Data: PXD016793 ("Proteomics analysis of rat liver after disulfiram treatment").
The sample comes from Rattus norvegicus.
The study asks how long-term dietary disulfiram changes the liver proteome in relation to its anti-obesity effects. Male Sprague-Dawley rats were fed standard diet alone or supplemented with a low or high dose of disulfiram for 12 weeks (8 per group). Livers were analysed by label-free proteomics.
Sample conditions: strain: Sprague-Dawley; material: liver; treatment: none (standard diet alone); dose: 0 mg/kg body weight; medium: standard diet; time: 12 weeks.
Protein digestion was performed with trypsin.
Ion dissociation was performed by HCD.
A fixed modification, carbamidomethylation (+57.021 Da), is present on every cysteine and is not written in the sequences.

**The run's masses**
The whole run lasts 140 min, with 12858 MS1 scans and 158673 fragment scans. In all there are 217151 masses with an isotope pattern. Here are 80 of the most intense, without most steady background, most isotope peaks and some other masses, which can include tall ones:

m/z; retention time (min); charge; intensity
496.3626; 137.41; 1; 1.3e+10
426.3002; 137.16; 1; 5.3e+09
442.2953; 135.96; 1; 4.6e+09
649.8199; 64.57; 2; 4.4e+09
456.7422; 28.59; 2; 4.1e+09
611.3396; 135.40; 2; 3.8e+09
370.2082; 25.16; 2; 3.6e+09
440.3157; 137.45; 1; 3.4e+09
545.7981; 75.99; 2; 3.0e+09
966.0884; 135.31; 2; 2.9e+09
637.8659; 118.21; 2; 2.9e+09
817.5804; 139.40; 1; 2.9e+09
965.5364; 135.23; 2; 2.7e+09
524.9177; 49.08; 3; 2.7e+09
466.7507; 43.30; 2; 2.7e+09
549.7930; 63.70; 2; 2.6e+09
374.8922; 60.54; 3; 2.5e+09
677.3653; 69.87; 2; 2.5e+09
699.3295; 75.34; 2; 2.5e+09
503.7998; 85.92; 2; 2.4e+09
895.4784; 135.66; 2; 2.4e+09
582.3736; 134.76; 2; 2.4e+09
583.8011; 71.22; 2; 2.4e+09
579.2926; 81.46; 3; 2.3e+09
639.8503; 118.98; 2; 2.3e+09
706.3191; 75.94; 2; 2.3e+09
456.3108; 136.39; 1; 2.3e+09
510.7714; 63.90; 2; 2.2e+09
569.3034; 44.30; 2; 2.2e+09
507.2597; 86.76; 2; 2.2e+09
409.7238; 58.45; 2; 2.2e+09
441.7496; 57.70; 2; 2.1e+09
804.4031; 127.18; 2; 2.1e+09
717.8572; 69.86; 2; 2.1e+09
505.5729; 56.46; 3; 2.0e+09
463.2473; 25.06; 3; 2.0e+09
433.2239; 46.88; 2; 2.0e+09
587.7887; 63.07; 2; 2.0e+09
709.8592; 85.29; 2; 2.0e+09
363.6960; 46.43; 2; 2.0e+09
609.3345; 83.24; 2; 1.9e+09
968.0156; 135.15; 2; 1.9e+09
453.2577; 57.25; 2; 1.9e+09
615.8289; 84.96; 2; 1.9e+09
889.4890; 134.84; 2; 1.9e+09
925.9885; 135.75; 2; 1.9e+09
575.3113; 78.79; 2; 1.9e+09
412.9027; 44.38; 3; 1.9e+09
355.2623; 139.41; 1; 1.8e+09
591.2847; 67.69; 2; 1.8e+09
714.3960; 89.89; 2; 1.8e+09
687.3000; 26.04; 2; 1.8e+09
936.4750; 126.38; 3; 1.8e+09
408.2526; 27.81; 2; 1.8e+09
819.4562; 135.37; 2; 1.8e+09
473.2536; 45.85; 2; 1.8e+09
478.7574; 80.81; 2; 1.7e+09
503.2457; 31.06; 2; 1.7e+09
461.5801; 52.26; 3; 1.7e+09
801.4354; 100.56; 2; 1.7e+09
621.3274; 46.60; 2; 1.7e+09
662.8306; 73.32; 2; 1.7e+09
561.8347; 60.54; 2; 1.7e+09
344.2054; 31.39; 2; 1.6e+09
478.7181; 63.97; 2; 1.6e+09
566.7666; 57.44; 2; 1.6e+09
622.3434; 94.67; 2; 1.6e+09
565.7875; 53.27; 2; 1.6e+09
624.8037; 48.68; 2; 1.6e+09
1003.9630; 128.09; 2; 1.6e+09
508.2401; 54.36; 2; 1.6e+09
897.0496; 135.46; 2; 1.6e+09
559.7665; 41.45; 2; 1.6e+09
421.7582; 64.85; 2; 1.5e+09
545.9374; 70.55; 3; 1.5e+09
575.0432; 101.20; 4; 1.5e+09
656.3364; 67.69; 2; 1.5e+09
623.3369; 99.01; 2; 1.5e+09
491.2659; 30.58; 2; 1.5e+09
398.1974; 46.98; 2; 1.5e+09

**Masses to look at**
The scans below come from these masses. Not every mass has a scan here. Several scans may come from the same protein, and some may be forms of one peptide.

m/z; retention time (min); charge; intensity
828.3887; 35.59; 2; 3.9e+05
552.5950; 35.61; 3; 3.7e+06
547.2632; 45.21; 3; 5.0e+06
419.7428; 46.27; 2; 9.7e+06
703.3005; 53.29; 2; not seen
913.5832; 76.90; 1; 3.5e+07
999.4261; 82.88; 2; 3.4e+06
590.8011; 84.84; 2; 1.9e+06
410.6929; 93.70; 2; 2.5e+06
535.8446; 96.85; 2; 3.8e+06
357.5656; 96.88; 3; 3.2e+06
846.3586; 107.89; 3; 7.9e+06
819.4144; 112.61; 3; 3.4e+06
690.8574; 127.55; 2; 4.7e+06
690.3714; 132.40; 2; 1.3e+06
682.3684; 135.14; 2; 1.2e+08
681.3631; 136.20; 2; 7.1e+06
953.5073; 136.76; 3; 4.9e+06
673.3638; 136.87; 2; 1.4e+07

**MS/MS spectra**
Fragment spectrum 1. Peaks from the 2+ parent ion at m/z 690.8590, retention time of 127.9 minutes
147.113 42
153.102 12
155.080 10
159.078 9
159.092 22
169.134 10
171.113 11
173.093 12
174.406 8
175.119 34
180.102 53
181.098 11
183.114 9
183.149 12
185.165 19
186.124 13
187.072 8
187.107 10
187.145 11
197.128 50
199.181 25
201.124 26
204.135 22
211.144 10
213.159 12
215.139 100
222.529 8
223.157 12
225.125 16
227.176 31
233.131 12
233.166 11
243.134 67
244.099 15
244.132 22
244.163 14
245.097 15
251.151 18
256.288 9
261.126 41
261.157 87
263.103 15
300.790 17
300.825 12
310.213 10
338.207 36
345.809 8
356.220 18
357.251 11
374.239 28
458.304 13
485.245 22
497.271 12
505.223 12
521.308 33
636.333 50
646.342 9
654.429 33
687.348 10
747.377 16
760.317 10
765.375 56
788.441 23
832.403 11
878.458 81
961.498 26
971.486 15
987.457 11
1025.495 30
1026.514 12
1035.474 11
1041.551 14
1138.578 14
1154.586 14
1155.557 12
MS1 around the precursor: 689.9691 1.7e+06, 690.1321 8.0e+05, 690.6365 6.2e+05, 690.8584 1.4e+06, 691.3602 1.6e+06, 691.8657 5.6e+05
Assignments:
y1+	147.113
y2+	204.135
y3+	261.157
y4+	374.239
y5+	521.308
y6+	636.333
y7+	765.375
y8+	878.458
y9+	1025.495
y10+	1138.578
b2+	243.134
b3+	356.220
y2-H2O+	186.124
y2-NH3+	187.107
y3-NH3+	244.132
y7-H2O+	747.377
y9-CH4SO+	961.498
b2-H2O+	225.125
b3-H2O+	338.207
b4-H2O+	485.245
a2+	215.139
IG internal	171.113
LL-CO internal	199.181
LL internal	227.176
LM[Oxidation]-CO internal	233.131
LM[Oxidation] internal	261.126
N[Deamidated]F internal	263.103
Proposed sequence: ELLM[Oxidation]LEN[Deamidated]FIGGK
Estimated probability: 99%
Close rivals: none
Protein: 2-aminomuconic semialdehyde dehydrogenase (Aldh8a1, D3ZXY4)

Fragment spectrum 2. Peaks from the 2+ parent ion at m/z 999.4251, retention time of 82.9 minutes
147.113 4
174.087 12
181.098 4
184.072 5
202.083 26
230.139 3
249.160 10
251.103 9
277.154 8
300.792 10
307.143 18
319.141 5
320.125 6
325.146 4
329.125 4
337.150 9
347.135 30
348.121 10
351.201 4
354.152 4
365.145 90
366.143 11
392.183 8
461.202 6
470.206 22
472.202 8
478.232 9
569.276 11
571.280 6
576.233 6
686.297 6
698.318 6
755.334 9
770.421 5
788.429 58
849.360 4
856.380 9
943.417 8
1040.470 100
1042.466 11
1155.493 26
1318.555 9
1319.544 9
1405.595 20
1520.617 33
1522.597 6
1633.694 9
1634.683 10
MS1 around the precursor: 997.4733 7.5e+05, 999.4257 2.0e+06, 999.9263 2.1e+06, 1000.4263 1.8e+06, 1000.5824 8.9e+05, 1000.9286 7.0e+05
Assignments:
y1+	147.113
y2+	307.143
y3+	470.206
y4+	569.276
y5+	698.318
y6+	755.334
y7+	856.380
y8+	943.417
y9+	1040.470
y10+	1155.493
y11+	1318.555
y12+	1405.595
y13+	1520.617
y14+	1633.694
b2+	202.083
b3+	365.145
b4+	478.232
b2-H2O+	184.072
b3-H2O+	347.135
b3-NH3+	348.121
b4-NH3+	461.202
b5-NH3+	576.233
a2+	174.087
a3+	337.150
YI-CO internal	249.160
SY internal	251.103
YI internal	277.154
YID internal	392.183
PSTGE internal	472.202
Proposed sequence: NSYIDSYDPSTGEVYCK
Estimated probability: 99%
Close rivals: none
Protein: 2-aminomuconic semialdehyde dehydrogenase (Aldh8a1, D3ZXY4)

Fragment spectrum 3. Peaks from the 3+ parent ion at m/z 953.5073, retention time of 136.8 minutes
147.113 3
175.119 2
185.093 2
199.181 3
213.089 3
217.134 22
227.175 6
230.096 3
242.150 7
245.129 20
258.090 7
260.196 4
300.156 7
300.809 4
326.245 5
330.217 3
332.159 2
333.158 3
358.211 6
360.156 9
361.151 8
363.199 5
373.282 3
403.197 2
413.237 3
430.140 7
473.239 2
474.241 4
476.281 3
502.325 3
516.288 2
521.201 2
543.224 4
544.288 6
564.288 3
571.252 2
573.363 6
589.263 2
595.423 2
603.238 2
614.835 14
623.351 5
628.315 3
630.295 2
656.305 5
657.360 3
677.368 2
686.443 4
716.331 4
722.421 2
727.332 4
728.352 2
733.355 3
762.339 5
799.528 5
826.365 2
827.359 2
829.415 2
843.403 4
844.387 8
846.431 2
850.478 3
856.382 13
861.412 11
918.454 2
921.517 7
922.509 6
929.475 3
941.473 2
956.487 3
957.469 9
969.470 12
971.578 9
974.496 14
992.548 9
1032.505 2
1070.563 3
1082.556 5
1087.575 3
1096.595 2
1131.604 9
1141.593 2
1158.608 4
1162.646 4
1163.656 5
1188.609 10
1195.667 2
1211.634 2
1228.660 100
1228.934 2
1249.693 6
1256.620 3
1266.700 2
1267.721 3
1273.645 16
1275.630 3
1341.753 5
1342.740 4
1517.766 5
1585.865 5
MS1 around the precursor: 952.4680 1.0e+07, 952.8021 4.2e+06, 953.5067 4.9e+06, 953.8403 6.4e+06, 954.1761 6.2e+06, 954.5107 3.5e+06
Assignments:
y1+	147.113
y2+	260.196
y3+	373.282
y4+	502.325
y5+	573.363
y6+	686.443
y7+	799.528
y9+	971.578
y10+	1131.604
y11+	1228.660
y11++	614.835
y12+	1341.753
y14+	1585.865
b2+	242.150
b7+	762.339
b8+	861.412
b9+	974.496
b10+	1087.575
b11+	1158.608
b12+	1273.645
b14+	1517.766
y11-NH3+	1211.634
b6-NH3+	630.295
b8-H2O+	843.403
b8-NH3+	844.387
b9-H2O+	956.487
b9-NH3+	957.469
b10-NH3+	1070.563
b11-NH3+	1141.593
b12-NH3+	1256.620
DP-CO internal	185.093
IL-CO internal	199.181
DP internal	213.089
PF-CO internal	217.134
IL internal	227.175
PC-CO internal	230.096
PF internal	245.129
PC internal	258.090
LAD internal	300.156
VIL internal	326.245
PFI internal	358.211
DPF internal	360.156
ILAD internal	413.237
PCGD internal	430.140
DPFI internal	473.239
PCGDL internal	543.224
PCGDLL internal	656.305
Proposed sequence: LQNSGFDVILADPFIPCGDLLAEILK
Estimated probability: 99%
Close rivals: none
Protein: UDP-glucuronosyltransferase (Ugt2b34, D4A132)

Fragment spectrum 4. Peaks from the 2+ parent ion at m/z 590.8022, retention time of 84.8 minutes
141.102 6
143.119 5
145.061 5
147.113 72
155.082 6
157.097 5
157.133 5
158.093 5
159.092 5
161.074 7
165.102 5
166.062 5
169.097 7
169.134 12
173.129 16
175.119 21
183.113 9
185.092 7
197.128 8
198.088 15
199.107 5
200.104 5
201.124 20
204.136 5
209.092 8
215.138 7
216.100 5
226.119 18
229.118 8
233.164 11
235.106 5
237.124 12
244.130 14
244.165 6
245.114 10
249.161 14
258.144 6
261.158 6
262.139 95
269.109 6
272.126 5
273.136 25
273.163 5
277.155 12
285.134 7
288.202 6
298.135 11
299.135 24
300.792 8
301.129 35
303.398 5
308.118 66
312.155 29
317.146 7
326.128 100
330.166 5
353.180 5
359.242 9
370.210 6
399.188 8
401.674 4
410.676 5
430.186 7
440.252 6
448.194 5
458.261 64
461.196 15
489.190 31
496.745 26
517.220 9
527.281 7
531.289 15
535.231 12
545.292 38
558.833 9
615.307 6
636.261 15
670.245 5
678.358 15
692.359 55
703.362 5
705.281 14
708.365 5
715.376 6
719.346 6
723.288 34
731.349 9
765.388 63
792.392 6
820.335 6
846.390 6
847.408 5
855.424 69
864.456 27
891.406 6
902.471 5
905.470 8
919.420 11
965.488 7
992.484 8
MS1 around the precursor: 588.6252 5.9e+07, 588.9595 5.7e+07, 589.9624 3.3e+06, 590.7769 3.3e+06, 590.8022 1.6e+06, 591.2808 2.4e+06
Assignments:
y1+	175.119
y3+	359.242
y5+	531.289
y6+	678.358
y7+	765.388
y8+	864.456
b2+	145.061
b3+	216.100
b4+	317.146
y1-NH3+	158.093
b3-H2O+	198.088
b4-H2O+	299.135
Proposed sequence: GSATVSFGDLAR
Estimated probability: 90%
Close rivals: none
Protein: Arginine-hydroxylase NDUFAF5, mitochondrial (Ndufaf5, B2GV71)

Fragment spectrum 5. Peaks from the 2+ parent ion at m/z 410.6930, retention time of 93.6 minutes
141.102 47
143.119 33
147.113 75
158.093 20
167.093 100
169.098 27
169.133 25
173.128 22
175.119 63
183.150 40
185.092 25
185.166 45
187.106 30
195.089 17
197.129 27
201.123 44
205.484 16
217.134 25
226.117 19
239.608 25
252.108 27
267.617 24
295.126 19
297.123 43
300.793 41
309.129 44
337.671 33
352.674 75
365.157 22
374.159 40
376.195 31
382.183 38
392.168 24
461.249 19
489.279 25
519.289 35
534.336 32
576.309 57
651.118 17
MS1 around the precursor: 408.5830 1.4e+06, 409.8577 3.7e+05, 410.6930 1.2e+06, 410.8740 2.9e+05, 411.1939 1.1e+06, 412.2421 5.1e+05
Assignments: none
Proposed sequence: no peptide assigned

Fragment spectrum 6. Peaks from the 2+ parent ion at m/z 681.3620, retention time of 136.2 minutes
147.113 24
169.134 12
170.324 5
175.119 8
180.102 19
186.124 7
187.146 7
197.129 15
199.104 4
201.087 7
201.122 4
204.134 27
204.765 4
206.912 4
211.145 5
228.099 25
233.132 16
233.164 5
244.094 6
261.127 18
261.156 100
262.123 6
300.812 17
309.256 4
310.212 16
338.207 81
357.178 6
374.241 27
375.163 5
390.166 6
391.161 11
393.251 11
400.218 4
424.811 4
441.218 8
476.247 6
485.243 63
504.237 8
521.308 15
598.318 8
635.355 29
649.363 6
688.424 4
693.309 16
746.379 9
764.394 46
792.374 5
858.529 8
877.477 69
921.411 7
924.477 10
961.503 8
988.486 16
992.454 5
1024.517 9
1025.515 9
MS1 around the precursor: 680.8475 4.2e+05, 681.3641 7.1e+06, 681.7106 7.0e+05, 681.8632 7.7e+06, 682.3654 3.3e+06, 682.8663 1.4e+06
Against scan 1, this peptide measures about 18.99 Da lighter. Recurring here: scan 1's y1+, y2+, y3+, y4+ and y5+.
Assignments:
y1+	147.113
y2+	204.134
y3+	261.156
y4+	374.241
y5+	521.308
y6+	635.355
y7+	764.394
y8+	877.477
y9+	1024.517
b3+	338.207
b4+	485.243
b8+	988.486
y2-H2O+	186.124
y7-H2O+	746.379
b8-CH4SO+	924.477
a2+	197.129
a3+	310.212
p-CH4SO++	649.363
LM[Oxidation]-CO internal	233.132
EN internal	244.094
LM[Oxidation] internal	261.127
LEN internal	357.178
ENF internal	391.161
y9+ iso1	1025.515
Proposed sequence: [Glu->pyro-Glu]-ELLM[Oxidation]LENFIGGK
Estimated probability: 75%
Close rivals: none
Protein: 2-aminomuconic semialdehyde dehydrogenase (Aldh8a1, D3ZXY4), if the peptide is right

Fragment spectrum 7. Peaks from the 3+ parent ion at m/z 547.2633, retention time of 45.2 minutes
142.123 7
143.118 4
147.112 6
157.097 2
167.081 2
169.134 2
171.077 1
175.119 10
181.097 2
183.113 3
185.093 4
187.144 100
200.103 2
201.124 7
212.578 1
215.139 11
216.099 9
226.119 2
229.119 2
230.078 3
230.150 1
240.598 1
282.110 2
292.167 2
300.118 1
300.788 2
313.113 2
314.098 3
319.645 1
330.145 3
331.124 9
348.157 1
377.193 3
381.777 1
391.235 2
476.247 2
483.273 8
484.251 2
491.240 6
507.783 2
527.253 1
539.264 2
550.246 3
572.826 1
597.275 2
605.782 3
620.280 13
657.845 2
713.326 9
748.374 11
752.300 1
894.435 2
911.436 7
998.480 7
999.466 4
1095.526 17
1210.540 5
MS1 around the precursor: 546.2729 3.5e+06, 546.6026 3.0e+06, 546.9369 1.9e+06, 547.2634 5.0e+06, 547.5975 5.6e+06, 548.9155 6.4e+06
Assignments:
y1+	175.119
y3+	377.193
y4+	491.240
y5+	620.280
y6+	748.374
y7+	911.436
y8+	998.480
y9+	1095.526
y10+	1210.540
y10++	605.782
y12++	713.326
b2+	215.139
y9-H2O++	539.264
y10-NH3++	597.275
b5-H2O+	527.253
a2+	187.144
PS-CO internal	157.097
PS-H2O internal	167.081
PS internal	185.093
TN internal	216.099
ND internal	230.078
DPS-H2O internal	282.110
YK internal	292.167
DPS internal	300.118
TND-H2O internal	313.113
PSY-H2O internal	330.145
TND internal	331.124
PSY internal	348.157
PSYK internal	476.247
Proposed sequence: TITNDPSYKENAMR
Estimated probability: 99%
Close rivals: none
Protein: UDP-glucuronosyltransferase (Ugt2b34, D4A132)

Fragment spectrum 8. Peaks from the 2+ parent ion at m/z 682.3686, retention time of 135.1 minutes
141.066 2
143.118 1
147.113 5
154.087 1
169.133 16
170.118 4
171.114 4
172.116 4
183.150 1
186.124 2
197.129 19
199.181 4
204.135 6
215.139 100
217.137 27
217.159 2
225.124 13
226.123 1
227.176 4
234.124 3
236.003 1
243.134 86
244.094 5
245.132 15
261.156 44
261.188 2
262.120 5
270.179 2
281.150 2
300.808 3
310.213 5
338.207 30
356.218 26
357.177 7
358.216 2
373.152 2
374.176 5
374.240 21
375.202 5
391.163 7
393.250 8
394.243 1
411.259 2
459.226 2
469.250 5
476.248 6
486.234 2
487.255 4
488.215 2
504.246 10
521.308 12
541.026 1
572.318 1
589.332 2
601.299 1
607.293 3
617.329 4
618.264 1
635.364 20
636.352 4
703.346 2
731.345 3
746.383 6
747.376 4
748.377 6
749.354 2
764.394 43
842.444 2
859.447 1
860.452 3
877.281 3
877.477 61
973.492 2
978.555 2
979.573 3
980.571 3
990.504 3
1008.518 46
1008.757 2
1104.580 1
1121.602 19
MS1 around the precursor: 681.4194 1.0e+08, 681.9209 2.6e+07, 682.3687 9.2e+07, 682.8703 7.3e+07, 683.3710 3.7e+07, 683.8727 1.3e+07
Relative to scan 1, the neutral mass is about 16.98 Da lighter. Recurring here: scan 1's b2+, b3+, y1+, y2+, y3+, y4+ and y5+. Moved by the same mass: that scan's y9+ to 1008.518, y10+ to 1121.602.
Assignments:
y1+	147.113
y2+	204.135
y3+	261.156
y4+	374.240
y5+	521.308
y7+	764.394
y8+	877.477
y9+	1008.518
y10+	1121.602
b2+	243.134
b3+	356.218
b4+	487.255
b8+	990.504
y2-H2O+	186.124
y7-H2O+	746.383
y8-NH3+	860.452
y10-NH3+	1104.580
b2-H2O+	225.124
b3-H2O+	338.207
b4-H2O+	469.250
a2+	215.139
IG-CO internal	143.118
IG internal	171.114
LL-CO internal	199.181
LM-CO internal	217.137
LL internal	227.176
NF-CO internal	234.124
EN internal	244.094
LM internal	245.132
NF internal	262.120
LEN internal	357.177
LLM internal	358.216
ENF-H2O internal	373.152
MLE internal	374.176
NFI internal	375.202
ENF internal	391.163
MLEN internal	488.215
LENF internal	504.246
Proposed sequence: ELLMLENFIGGK
Estimated probability: 99%
Close rivals: none
Protein: 2-aminomuconic semialdehyde dehydrogenase (Aldh8a1, D3ZXY4)

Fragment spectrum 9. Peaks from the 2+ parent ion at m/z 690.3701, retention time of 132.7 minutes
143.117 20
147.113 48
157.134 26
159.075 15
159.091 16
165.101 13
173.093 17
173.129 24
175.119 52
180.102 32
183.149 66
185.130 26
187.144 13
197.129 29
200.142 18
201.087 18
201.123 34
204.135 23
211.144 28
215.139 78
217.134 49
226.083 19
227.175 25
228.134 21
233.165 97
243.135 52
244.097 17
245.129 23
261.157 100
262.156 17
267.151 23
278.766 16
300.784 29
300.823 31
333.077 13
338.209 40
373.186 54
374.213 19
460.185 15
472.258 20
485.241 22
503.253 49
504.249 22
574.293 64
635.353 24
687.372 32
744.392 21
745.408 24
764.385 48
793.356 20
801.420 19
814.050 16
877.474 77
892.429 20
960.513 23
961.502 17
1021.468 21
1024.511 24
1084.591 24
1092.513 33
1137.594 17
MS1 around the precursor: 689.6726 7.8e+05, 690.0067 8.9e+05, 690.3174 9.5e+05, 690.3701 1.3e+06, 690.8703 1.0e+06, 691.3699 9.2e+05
Relative to scan 1, this peptide measures about 0.98 Da lighter. Recurring here: scan 1's b2+, y1+, y2+ and y3+. Moved by the same mass: scan 1's y6+ to 635.353, y7+ to 764.385, y8+ to 877.474, y9+ to 1024.511, y10+ to 1137.594.
Assignments:
y1+	147.113
y2+	204.135
y3+	261.157
y6+	635.353
y7+	764.385
y8+	877.474
y9+	1024.511
y10+	1137.594
b2+	243.135
b4+	503.253
y9-CH4SO+	960.513
y9-NH3++	504.249
b3-H2O+	338.209
b4-H2O+	485.241
a2+	215.139
IGG internal	228.134
LLM[Oxidation] internal	374.213
Proposed sequence: ELLM[Oxidation]LENFIGGK
Estimated probability: 90%
Close rivals: none
Protein: 2-aminomuconic semialdehyde dehydrogenase (Aldh8a1, D3ZXY4)

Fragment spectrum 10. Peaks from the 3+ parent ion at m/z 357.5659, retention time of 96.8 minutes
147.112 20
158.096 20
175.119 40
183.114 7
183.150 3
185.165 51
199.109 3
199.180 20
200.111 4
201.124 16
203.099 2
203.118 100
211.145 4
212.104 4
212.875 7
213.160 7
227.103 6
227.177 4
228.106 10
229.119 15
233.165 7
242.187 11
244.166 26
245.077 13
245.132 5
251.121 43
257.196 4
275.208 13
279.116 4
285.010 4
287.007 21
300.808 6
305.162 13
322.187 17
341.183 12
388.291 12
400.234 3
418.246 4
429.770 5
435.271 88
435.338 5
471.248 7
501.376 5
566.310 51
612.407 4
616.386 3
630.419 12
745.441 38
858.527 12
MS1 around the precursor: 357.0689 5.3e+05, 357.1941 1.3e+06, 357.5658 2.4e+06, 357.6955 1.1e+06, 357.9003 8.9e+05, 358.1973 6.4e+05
Assignments:
y1+	147.112
y2+	275.208
y3+	388.291
y4+	501.376
y5+	630.419
y6+	745.441
y7+	858.527
y7++	429.770
b2+	213.160
y2-H2O+	257.196
y5-H2O+	612.407
a2+	185.165
ILDE internal	471.248
Proposed sequence: VILDELLKK
Estimated probability: 98%
Close rivals: none
Protein: UDP-glucuronosyltransferase (Ugt2b34, D4A132)

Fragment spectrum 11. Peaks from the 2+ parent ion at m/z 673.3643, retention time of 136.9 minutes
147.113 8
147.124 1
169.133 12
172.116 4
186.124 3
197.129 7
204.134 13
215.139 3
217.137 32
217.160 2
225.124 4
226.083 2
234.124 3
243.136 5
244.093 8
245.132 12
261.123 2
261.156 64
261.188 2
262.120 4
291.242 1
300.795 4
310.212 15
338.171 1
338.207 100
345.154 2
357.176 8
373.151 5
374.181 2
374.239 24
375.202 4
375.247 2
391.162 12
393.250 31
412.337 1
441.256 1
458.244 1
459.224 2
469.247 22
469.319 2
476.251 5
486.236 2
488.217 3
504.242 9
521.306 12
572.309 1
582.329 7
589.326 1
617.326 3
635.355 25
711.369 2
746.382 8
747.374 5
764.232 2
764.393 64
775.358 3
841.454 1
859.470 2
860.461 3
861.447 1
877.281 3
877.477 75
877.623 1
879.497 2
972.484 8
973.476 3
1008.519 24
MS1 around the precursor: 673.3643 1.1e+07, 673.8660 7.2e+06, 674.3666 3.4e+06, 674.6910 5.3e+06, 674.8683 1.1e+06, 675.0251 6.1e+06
Relative to scan 8, the neutral mass is about 18.01 Da lighter. Recurring here: scan 8's y1+, y2+, y3+, y4+, y5+, y7+, y8+ and y9+. Shifted by that mass: that scan's b2+ to 225.124, b3+ to 338.207, b4+ to 469.247, b8+ to 972.484.
Assignments:
y1+	147.113
y2+	204.134
y3+	261.156
y4+	374.239
y5+	521.306
y6+	635.355
y7+	764.393
y8+	877.477
y9+	1008.519
b2+	225.124
b3+	338.207
b4+	469.247
b5+	582.329
b6+	711.369
b8+	972.484
y2-H2O+	186.124
y7-H2O+	746.382
y8-H2O+	859.470
a2+	197.129
a3+	310.212
a4+	441.256
LE-CO internal	215.139
LM-CO internal	217.137
EN-H2O internal	226.083
NF-CO internal	234.124
LE internal	243.136
EN internal	244.093
LM internal	245.132
NF internal	262.120
LEN internal	357.176
ENF-H2O internal	373.151
NFI internal	375.202
ENF internal	391.162
MLEN internal	488.217
LENF internal	504.242
Proposed sequence: [Glu->pyro-Glu]-ELLMLENFIGGK
Estimated probability: 75%
Close rivals: none
Protein: 2-aminomuconic semialdehyde dehydrogenase (Aldh8a1, D3ZXY4), if the peptide is right

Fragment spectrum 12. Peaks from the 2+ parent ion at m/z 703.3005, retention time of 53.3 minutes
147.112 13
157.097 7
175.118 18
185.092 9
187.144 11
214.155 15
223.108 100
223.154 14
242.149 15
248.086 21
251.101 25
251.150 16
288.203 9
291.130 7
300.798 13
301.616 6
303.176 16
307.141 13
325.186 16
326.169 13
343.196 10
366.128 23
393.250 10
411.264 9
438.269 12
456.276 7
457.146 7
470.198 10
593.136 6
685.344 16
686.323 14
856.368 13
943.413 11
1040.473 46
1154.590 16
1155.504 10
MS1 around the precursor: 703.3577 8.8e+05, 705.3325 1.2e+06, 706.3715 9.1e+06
Relative to scan 2, this peptide measures about 592.25 Da lighter. Shared peaks include scan 2's y1+, y2+, y3+, y8+, y9+ and y10+.
Assignments:
y1+	147.112
y2+	307.141
y3+	470.198
y8+	943.413
y9+	1040.473
y10+	1155.504
b2+	251.101
b3+	366.128
a2+	223.108
PS-CO internal	157.097
PS internal	185.092
Proposed sequence: SYDPSTGEVYCK
Estimated probability: 99%
Close rivals: none
Protein: 2-aminomuconic semialdehyde dehydrogenase (Aldh8a1, D3ZXY4)

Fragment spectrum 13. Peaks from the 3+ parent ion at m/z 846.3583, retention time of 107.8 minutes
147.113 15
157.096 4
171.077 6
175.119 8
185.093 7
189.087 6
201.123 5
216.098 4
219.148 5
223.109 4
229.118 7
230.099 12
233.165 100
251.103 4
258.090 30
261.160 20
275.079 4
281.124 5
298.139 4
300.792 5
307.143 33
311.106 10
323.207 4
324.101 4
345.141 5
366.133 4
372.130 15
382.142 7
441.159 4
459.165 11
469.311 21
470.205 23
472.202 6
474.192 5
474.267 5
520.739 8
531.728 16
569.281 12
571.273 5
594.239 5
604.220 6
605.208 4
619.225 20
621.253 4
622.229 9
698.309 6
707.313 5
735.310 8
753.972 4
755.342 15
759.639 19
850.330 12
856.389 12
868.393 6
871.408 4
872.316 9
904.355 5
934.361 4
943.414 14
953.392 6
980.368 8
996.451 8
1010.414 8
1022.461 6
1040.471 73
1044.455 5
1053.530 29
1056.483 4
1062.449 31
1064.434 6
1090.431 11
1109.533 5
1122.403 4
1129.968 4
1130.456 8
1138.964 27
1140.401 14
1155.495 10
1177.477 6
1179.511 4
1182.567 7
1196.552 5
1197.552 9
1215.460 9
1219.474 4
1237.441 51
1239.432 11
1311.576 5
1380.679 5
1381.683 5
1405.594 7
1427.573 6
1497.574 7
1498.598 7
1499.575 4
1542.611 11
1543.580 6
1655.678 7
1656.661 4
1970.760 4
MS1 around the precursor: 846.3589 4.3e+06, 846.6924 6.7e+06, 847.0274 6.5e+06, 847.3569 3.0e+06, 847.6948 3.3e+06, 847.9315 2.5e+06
Against scan 2, the neutral mass is about 539.22 Da heavier. Recurring here: that scan's y2+, y3+, y4+, y5+, y6+, y7+, y8+ and y9+.
Assignments:
y1+	147.113
y2+	307.143
y3+	470.205
y4+	569.281
y5+	698.309
y6+	755.342
y7+	856.389
y8+	943.414
y9+	1040.471
y9++	520.739
y10+	1177.477
y12+	1427.573
y13+	1542.611
y14+	1655.678
y16++	953.392
y17++	1010.414
y18++	1090.431
y19++	1138.964
y19+++	759.639
b2+	261.160
y9-H2O+	1022.461
b10-H2O+	1179.511
a2+	233.165
PS-CO internal	157.096
ST-H2O internal	171.077
PS internal	185.093
ST internal	189.087
ID-CO internal	201.123
SY-CO internal	223.109
ID internal	229.118
SY internal	251.103
PC internal	258.090
CN internal	275.079
YC internal	324.101
PCN internal	372.130
PCNS internal	459.165
PSTGE internal	472.202
PSTGEV internal	571.273
PCNSY internal	622.229
PCNSYI internal	735.310
Proposed sequence: FLPCNSYIDSYDPSTGEVYCK with a sodium ion in place of a proton (+21.982 Da) (unlocalised)
Estimated probability: 90%
Close rivals: none
Protein: 2-aminomuconic semialdehyde dehydrogenase (Aldh8a1, D3ZXY4)

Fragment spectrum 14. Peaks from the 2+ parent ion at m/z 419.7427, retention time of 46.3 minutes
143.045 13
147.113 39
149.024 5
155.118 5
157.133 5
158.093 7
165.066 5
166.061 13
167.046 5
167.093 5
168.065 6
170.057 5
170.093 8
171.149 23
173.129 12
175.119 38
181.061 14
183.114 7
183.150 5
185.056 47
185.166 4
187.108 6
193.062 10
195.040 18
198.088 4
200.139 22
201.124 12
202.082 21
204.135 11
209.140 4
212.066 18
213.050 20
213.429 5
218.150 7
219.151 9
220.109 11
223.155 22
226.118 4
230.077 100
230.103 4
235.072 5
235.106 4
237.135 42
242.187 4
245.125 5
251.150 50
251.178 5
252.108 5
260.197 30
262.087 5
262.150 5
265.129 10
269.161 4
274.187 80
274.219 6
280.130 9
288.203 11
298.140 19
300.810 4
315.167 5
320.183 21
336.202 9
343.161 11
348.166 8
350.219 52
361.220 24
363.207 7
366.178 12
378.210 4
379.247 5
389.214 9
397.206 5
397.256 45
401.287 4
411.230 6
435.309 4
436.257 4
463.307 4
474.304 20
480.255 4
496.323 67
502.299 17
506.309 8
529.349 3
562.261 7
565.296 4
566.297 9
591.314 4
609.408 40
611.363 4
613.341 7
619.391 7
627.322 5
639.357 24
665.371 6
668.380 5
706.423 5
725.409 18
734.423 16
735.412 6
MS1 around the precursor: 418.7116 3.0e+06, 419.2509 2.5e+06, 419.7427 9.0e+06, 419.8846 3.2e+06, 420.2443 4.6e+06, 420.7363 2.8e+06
Assignments:
y1+	147.113
y2+	260.197
y3+	397.256
y4+	496.323
y5+	609.408
b2+	230.077
b3+	343.161
y2-H2O+	242.187
y3-H2O+	379.247
y6-NH3+	706.423
b2-H2O+	212.066
b2-NH3+	213.050
b5-NH3+	562.261
a2+	202.082
a3+	315.167
p-NH3++	411.230
IVH internal	350.219
Proposed sequence: DNIVHLK
Estimated probability: 99%
Close rivals: none
Protein: UDP-glucuronosyltransferase (Ugt2b34, D4A132)

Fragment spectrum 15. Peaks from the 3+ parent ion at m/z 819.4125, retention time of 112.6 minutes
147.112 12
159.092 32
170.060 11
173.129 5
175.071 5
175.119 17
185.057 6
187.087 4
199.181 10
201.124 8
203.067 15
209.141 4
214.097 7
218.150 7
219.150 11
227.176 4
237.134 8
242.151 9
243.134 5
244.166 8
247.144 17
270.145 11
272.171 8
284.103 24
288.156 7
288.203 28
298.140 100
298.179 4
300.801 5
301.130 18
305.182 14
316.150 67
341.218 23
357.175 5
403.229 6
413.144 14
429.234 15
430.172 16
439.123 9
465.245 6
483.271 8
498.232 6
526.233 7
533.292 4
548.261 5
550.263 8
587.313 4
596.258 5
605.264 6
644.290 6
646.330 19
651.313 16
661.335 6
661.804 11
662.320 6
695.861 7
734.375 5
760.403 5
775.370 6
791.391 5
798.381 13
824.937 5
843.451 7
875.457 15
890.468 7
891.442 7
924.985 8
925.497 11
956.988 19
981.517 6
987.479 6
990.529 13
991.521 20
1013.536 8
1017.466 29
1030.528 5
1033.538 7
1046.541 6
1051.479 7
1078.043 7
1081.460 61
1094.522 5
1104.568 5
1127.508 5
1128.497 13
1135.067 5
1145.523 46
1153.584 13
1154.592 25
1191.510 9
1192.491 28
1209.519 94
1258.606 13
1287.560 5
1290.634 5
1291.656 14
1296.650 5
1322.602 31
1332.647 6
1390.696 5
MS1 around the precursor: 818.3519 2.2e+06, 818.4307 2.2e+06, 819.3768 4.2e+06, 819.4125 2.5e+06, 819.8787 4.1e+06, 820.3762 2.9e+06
Assignments:
y1+	147.112
y2+	218.150
y5++	298.140
y10+	1094.522
y14++	760.403
y15++	824.937
y16++	875.457
y17++	956.988
y18++	1013.536
y19++	1078.043
y20++	1135.067
b2+	301.130
b3+	430.172
y2-NH3+	201.124
y12-NH3+	1290.634
y17-CH4SO++	924.985
b2-NH3+	284.103
b3-NH3+	413.144
b4-NH3+	526.233
b8-H2O+	1017.466
NEL internal	357.175
Imm-W	159.092
Proposed sequence: WNELYTEVLGRPTTLSETM[Oxidation]AK selected as M+1
Estimated probability: 95%
Close rivals: none
Protein: UDP-glucuronosyltransferase (Ugt2b34, D4A132)

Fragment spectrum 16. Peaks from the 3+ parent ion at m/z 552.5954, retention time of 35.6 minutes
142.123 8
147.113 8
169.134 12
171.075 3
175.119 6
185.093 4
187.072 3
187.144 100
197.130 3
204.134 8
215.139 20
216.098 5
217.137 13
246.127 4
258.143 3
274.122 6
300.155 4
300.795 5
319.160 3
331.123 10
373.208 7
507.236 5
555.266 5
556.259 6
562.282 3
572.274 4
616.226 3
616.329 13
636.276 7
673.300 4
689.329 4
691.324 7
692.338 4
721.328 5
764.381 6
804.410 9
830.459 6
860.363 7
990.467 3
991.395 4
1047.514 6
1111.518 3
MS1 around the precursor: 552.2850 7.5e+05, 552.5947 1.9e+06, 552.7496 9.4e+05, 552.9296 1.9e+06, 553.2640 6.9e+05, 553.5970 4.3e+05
Relative to scan 7, the neutral mass is about 16.00 Da heavier. Recurring here: scan 7's b2+ and y1+. Moved by the same mass, divided by the ion's charge: scan 7's y4+ to 507.236, y5+ to 636.276, y6+ to 764.381, y9+ to 1111.518, y12++ to 721.328.
Assignments:
y1+	175.119
y4+	507.236
y5+	636.276
y6+	764.381
y9+	1111.518
y9++	556.259
y12++	721.328
b2+	215.139
b2-H2O+	197.130
a2+	187.144
PS internal	185.093
TN internal	216.098
KE internal	258.143
TND internal	331.123
Proposed sequence: TITNDPSYKENAM[Oxidation]R
Estimated probability: 90%
Close rivals: none
Protein: UDP-glucuronosyltransferase (Ugt2b34, D4A132)

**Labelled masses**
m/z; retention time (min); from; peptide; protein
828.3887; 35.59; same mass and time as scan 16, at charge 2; TITNDPSYKENAM[Oxidation]R; Ugt2b34
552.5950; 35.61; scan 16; TITNDPSYKENAM[Oxidation]R; Ugt2b34
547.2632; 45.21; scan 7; TITNDPSYKENAMR; Ugt2b34
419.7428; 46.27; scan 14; DNIVHLK; Ugt2b34
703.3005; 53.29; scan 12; SYDPSTGEVYCK; Aldh8a1
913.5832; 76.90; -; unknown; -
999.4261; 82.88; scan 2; NSYIDSYDPSTGEVYCK; Aldh8a1
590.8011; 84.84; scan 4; GSATVSFGDLAR; Ndufaf5
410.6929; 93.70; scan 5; unknown; -
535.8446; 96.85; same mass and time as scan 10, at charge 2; VILDELLKK; Ugt2b34
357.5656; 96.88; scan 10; VILDELLKK; Ugt2b34
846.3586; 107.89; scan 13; FLPCNSYIDSYDPSTGEVYCK + a sodium ion in place of a proton (+21.982 Da) (site open); Aldh8a1
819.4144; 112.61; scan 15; WNELYTEVLGRPTTLSETM[Oxidation]AK selected as M+1; Ugt2b34
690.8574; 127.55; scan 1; ELLM[Oxidation]LEN[Deamidated]FIGGK; Aldh8a1
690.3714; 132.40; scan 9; ELLM[Oxidation]LENFIGGK; Aldh8a1
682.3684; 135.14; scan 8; ELLMLENFIGGK; Aldh8a1
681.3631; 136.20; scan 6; [Glu->pyro-Glu]-ELLM[Oxidation]LENFIGGK (uncertain); Aldh8a1, if the peptide is right
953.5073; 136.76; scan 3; LQNSGFDVILADPFIPCGDLLAEILK; Ugt2b34
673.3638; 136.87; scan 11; [Glu->pyro-Glu]-ELLMLENFIGGK (uncertain); Aldh8a1, if the peptide is right

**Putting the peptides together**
- Scans 1, 2, 8, 9, 12 and 13: 4 peptides of 2-aminomuconic semialdehyde dehydrogenase (Aldh8a1, D3ZXY4). These scans cover residues 6-38 of its 487 residues. Scans 6 and 11 may belong here too.
- Scans 3, 7, 10, 14, 15 and 16: 5 peptides of UDP-glucuronosyltransferase (Ugt2b34, D4A132). These scans cover residues 43-51, 143-168, 235-255, 404-410 and 434-447 of its 532 residues.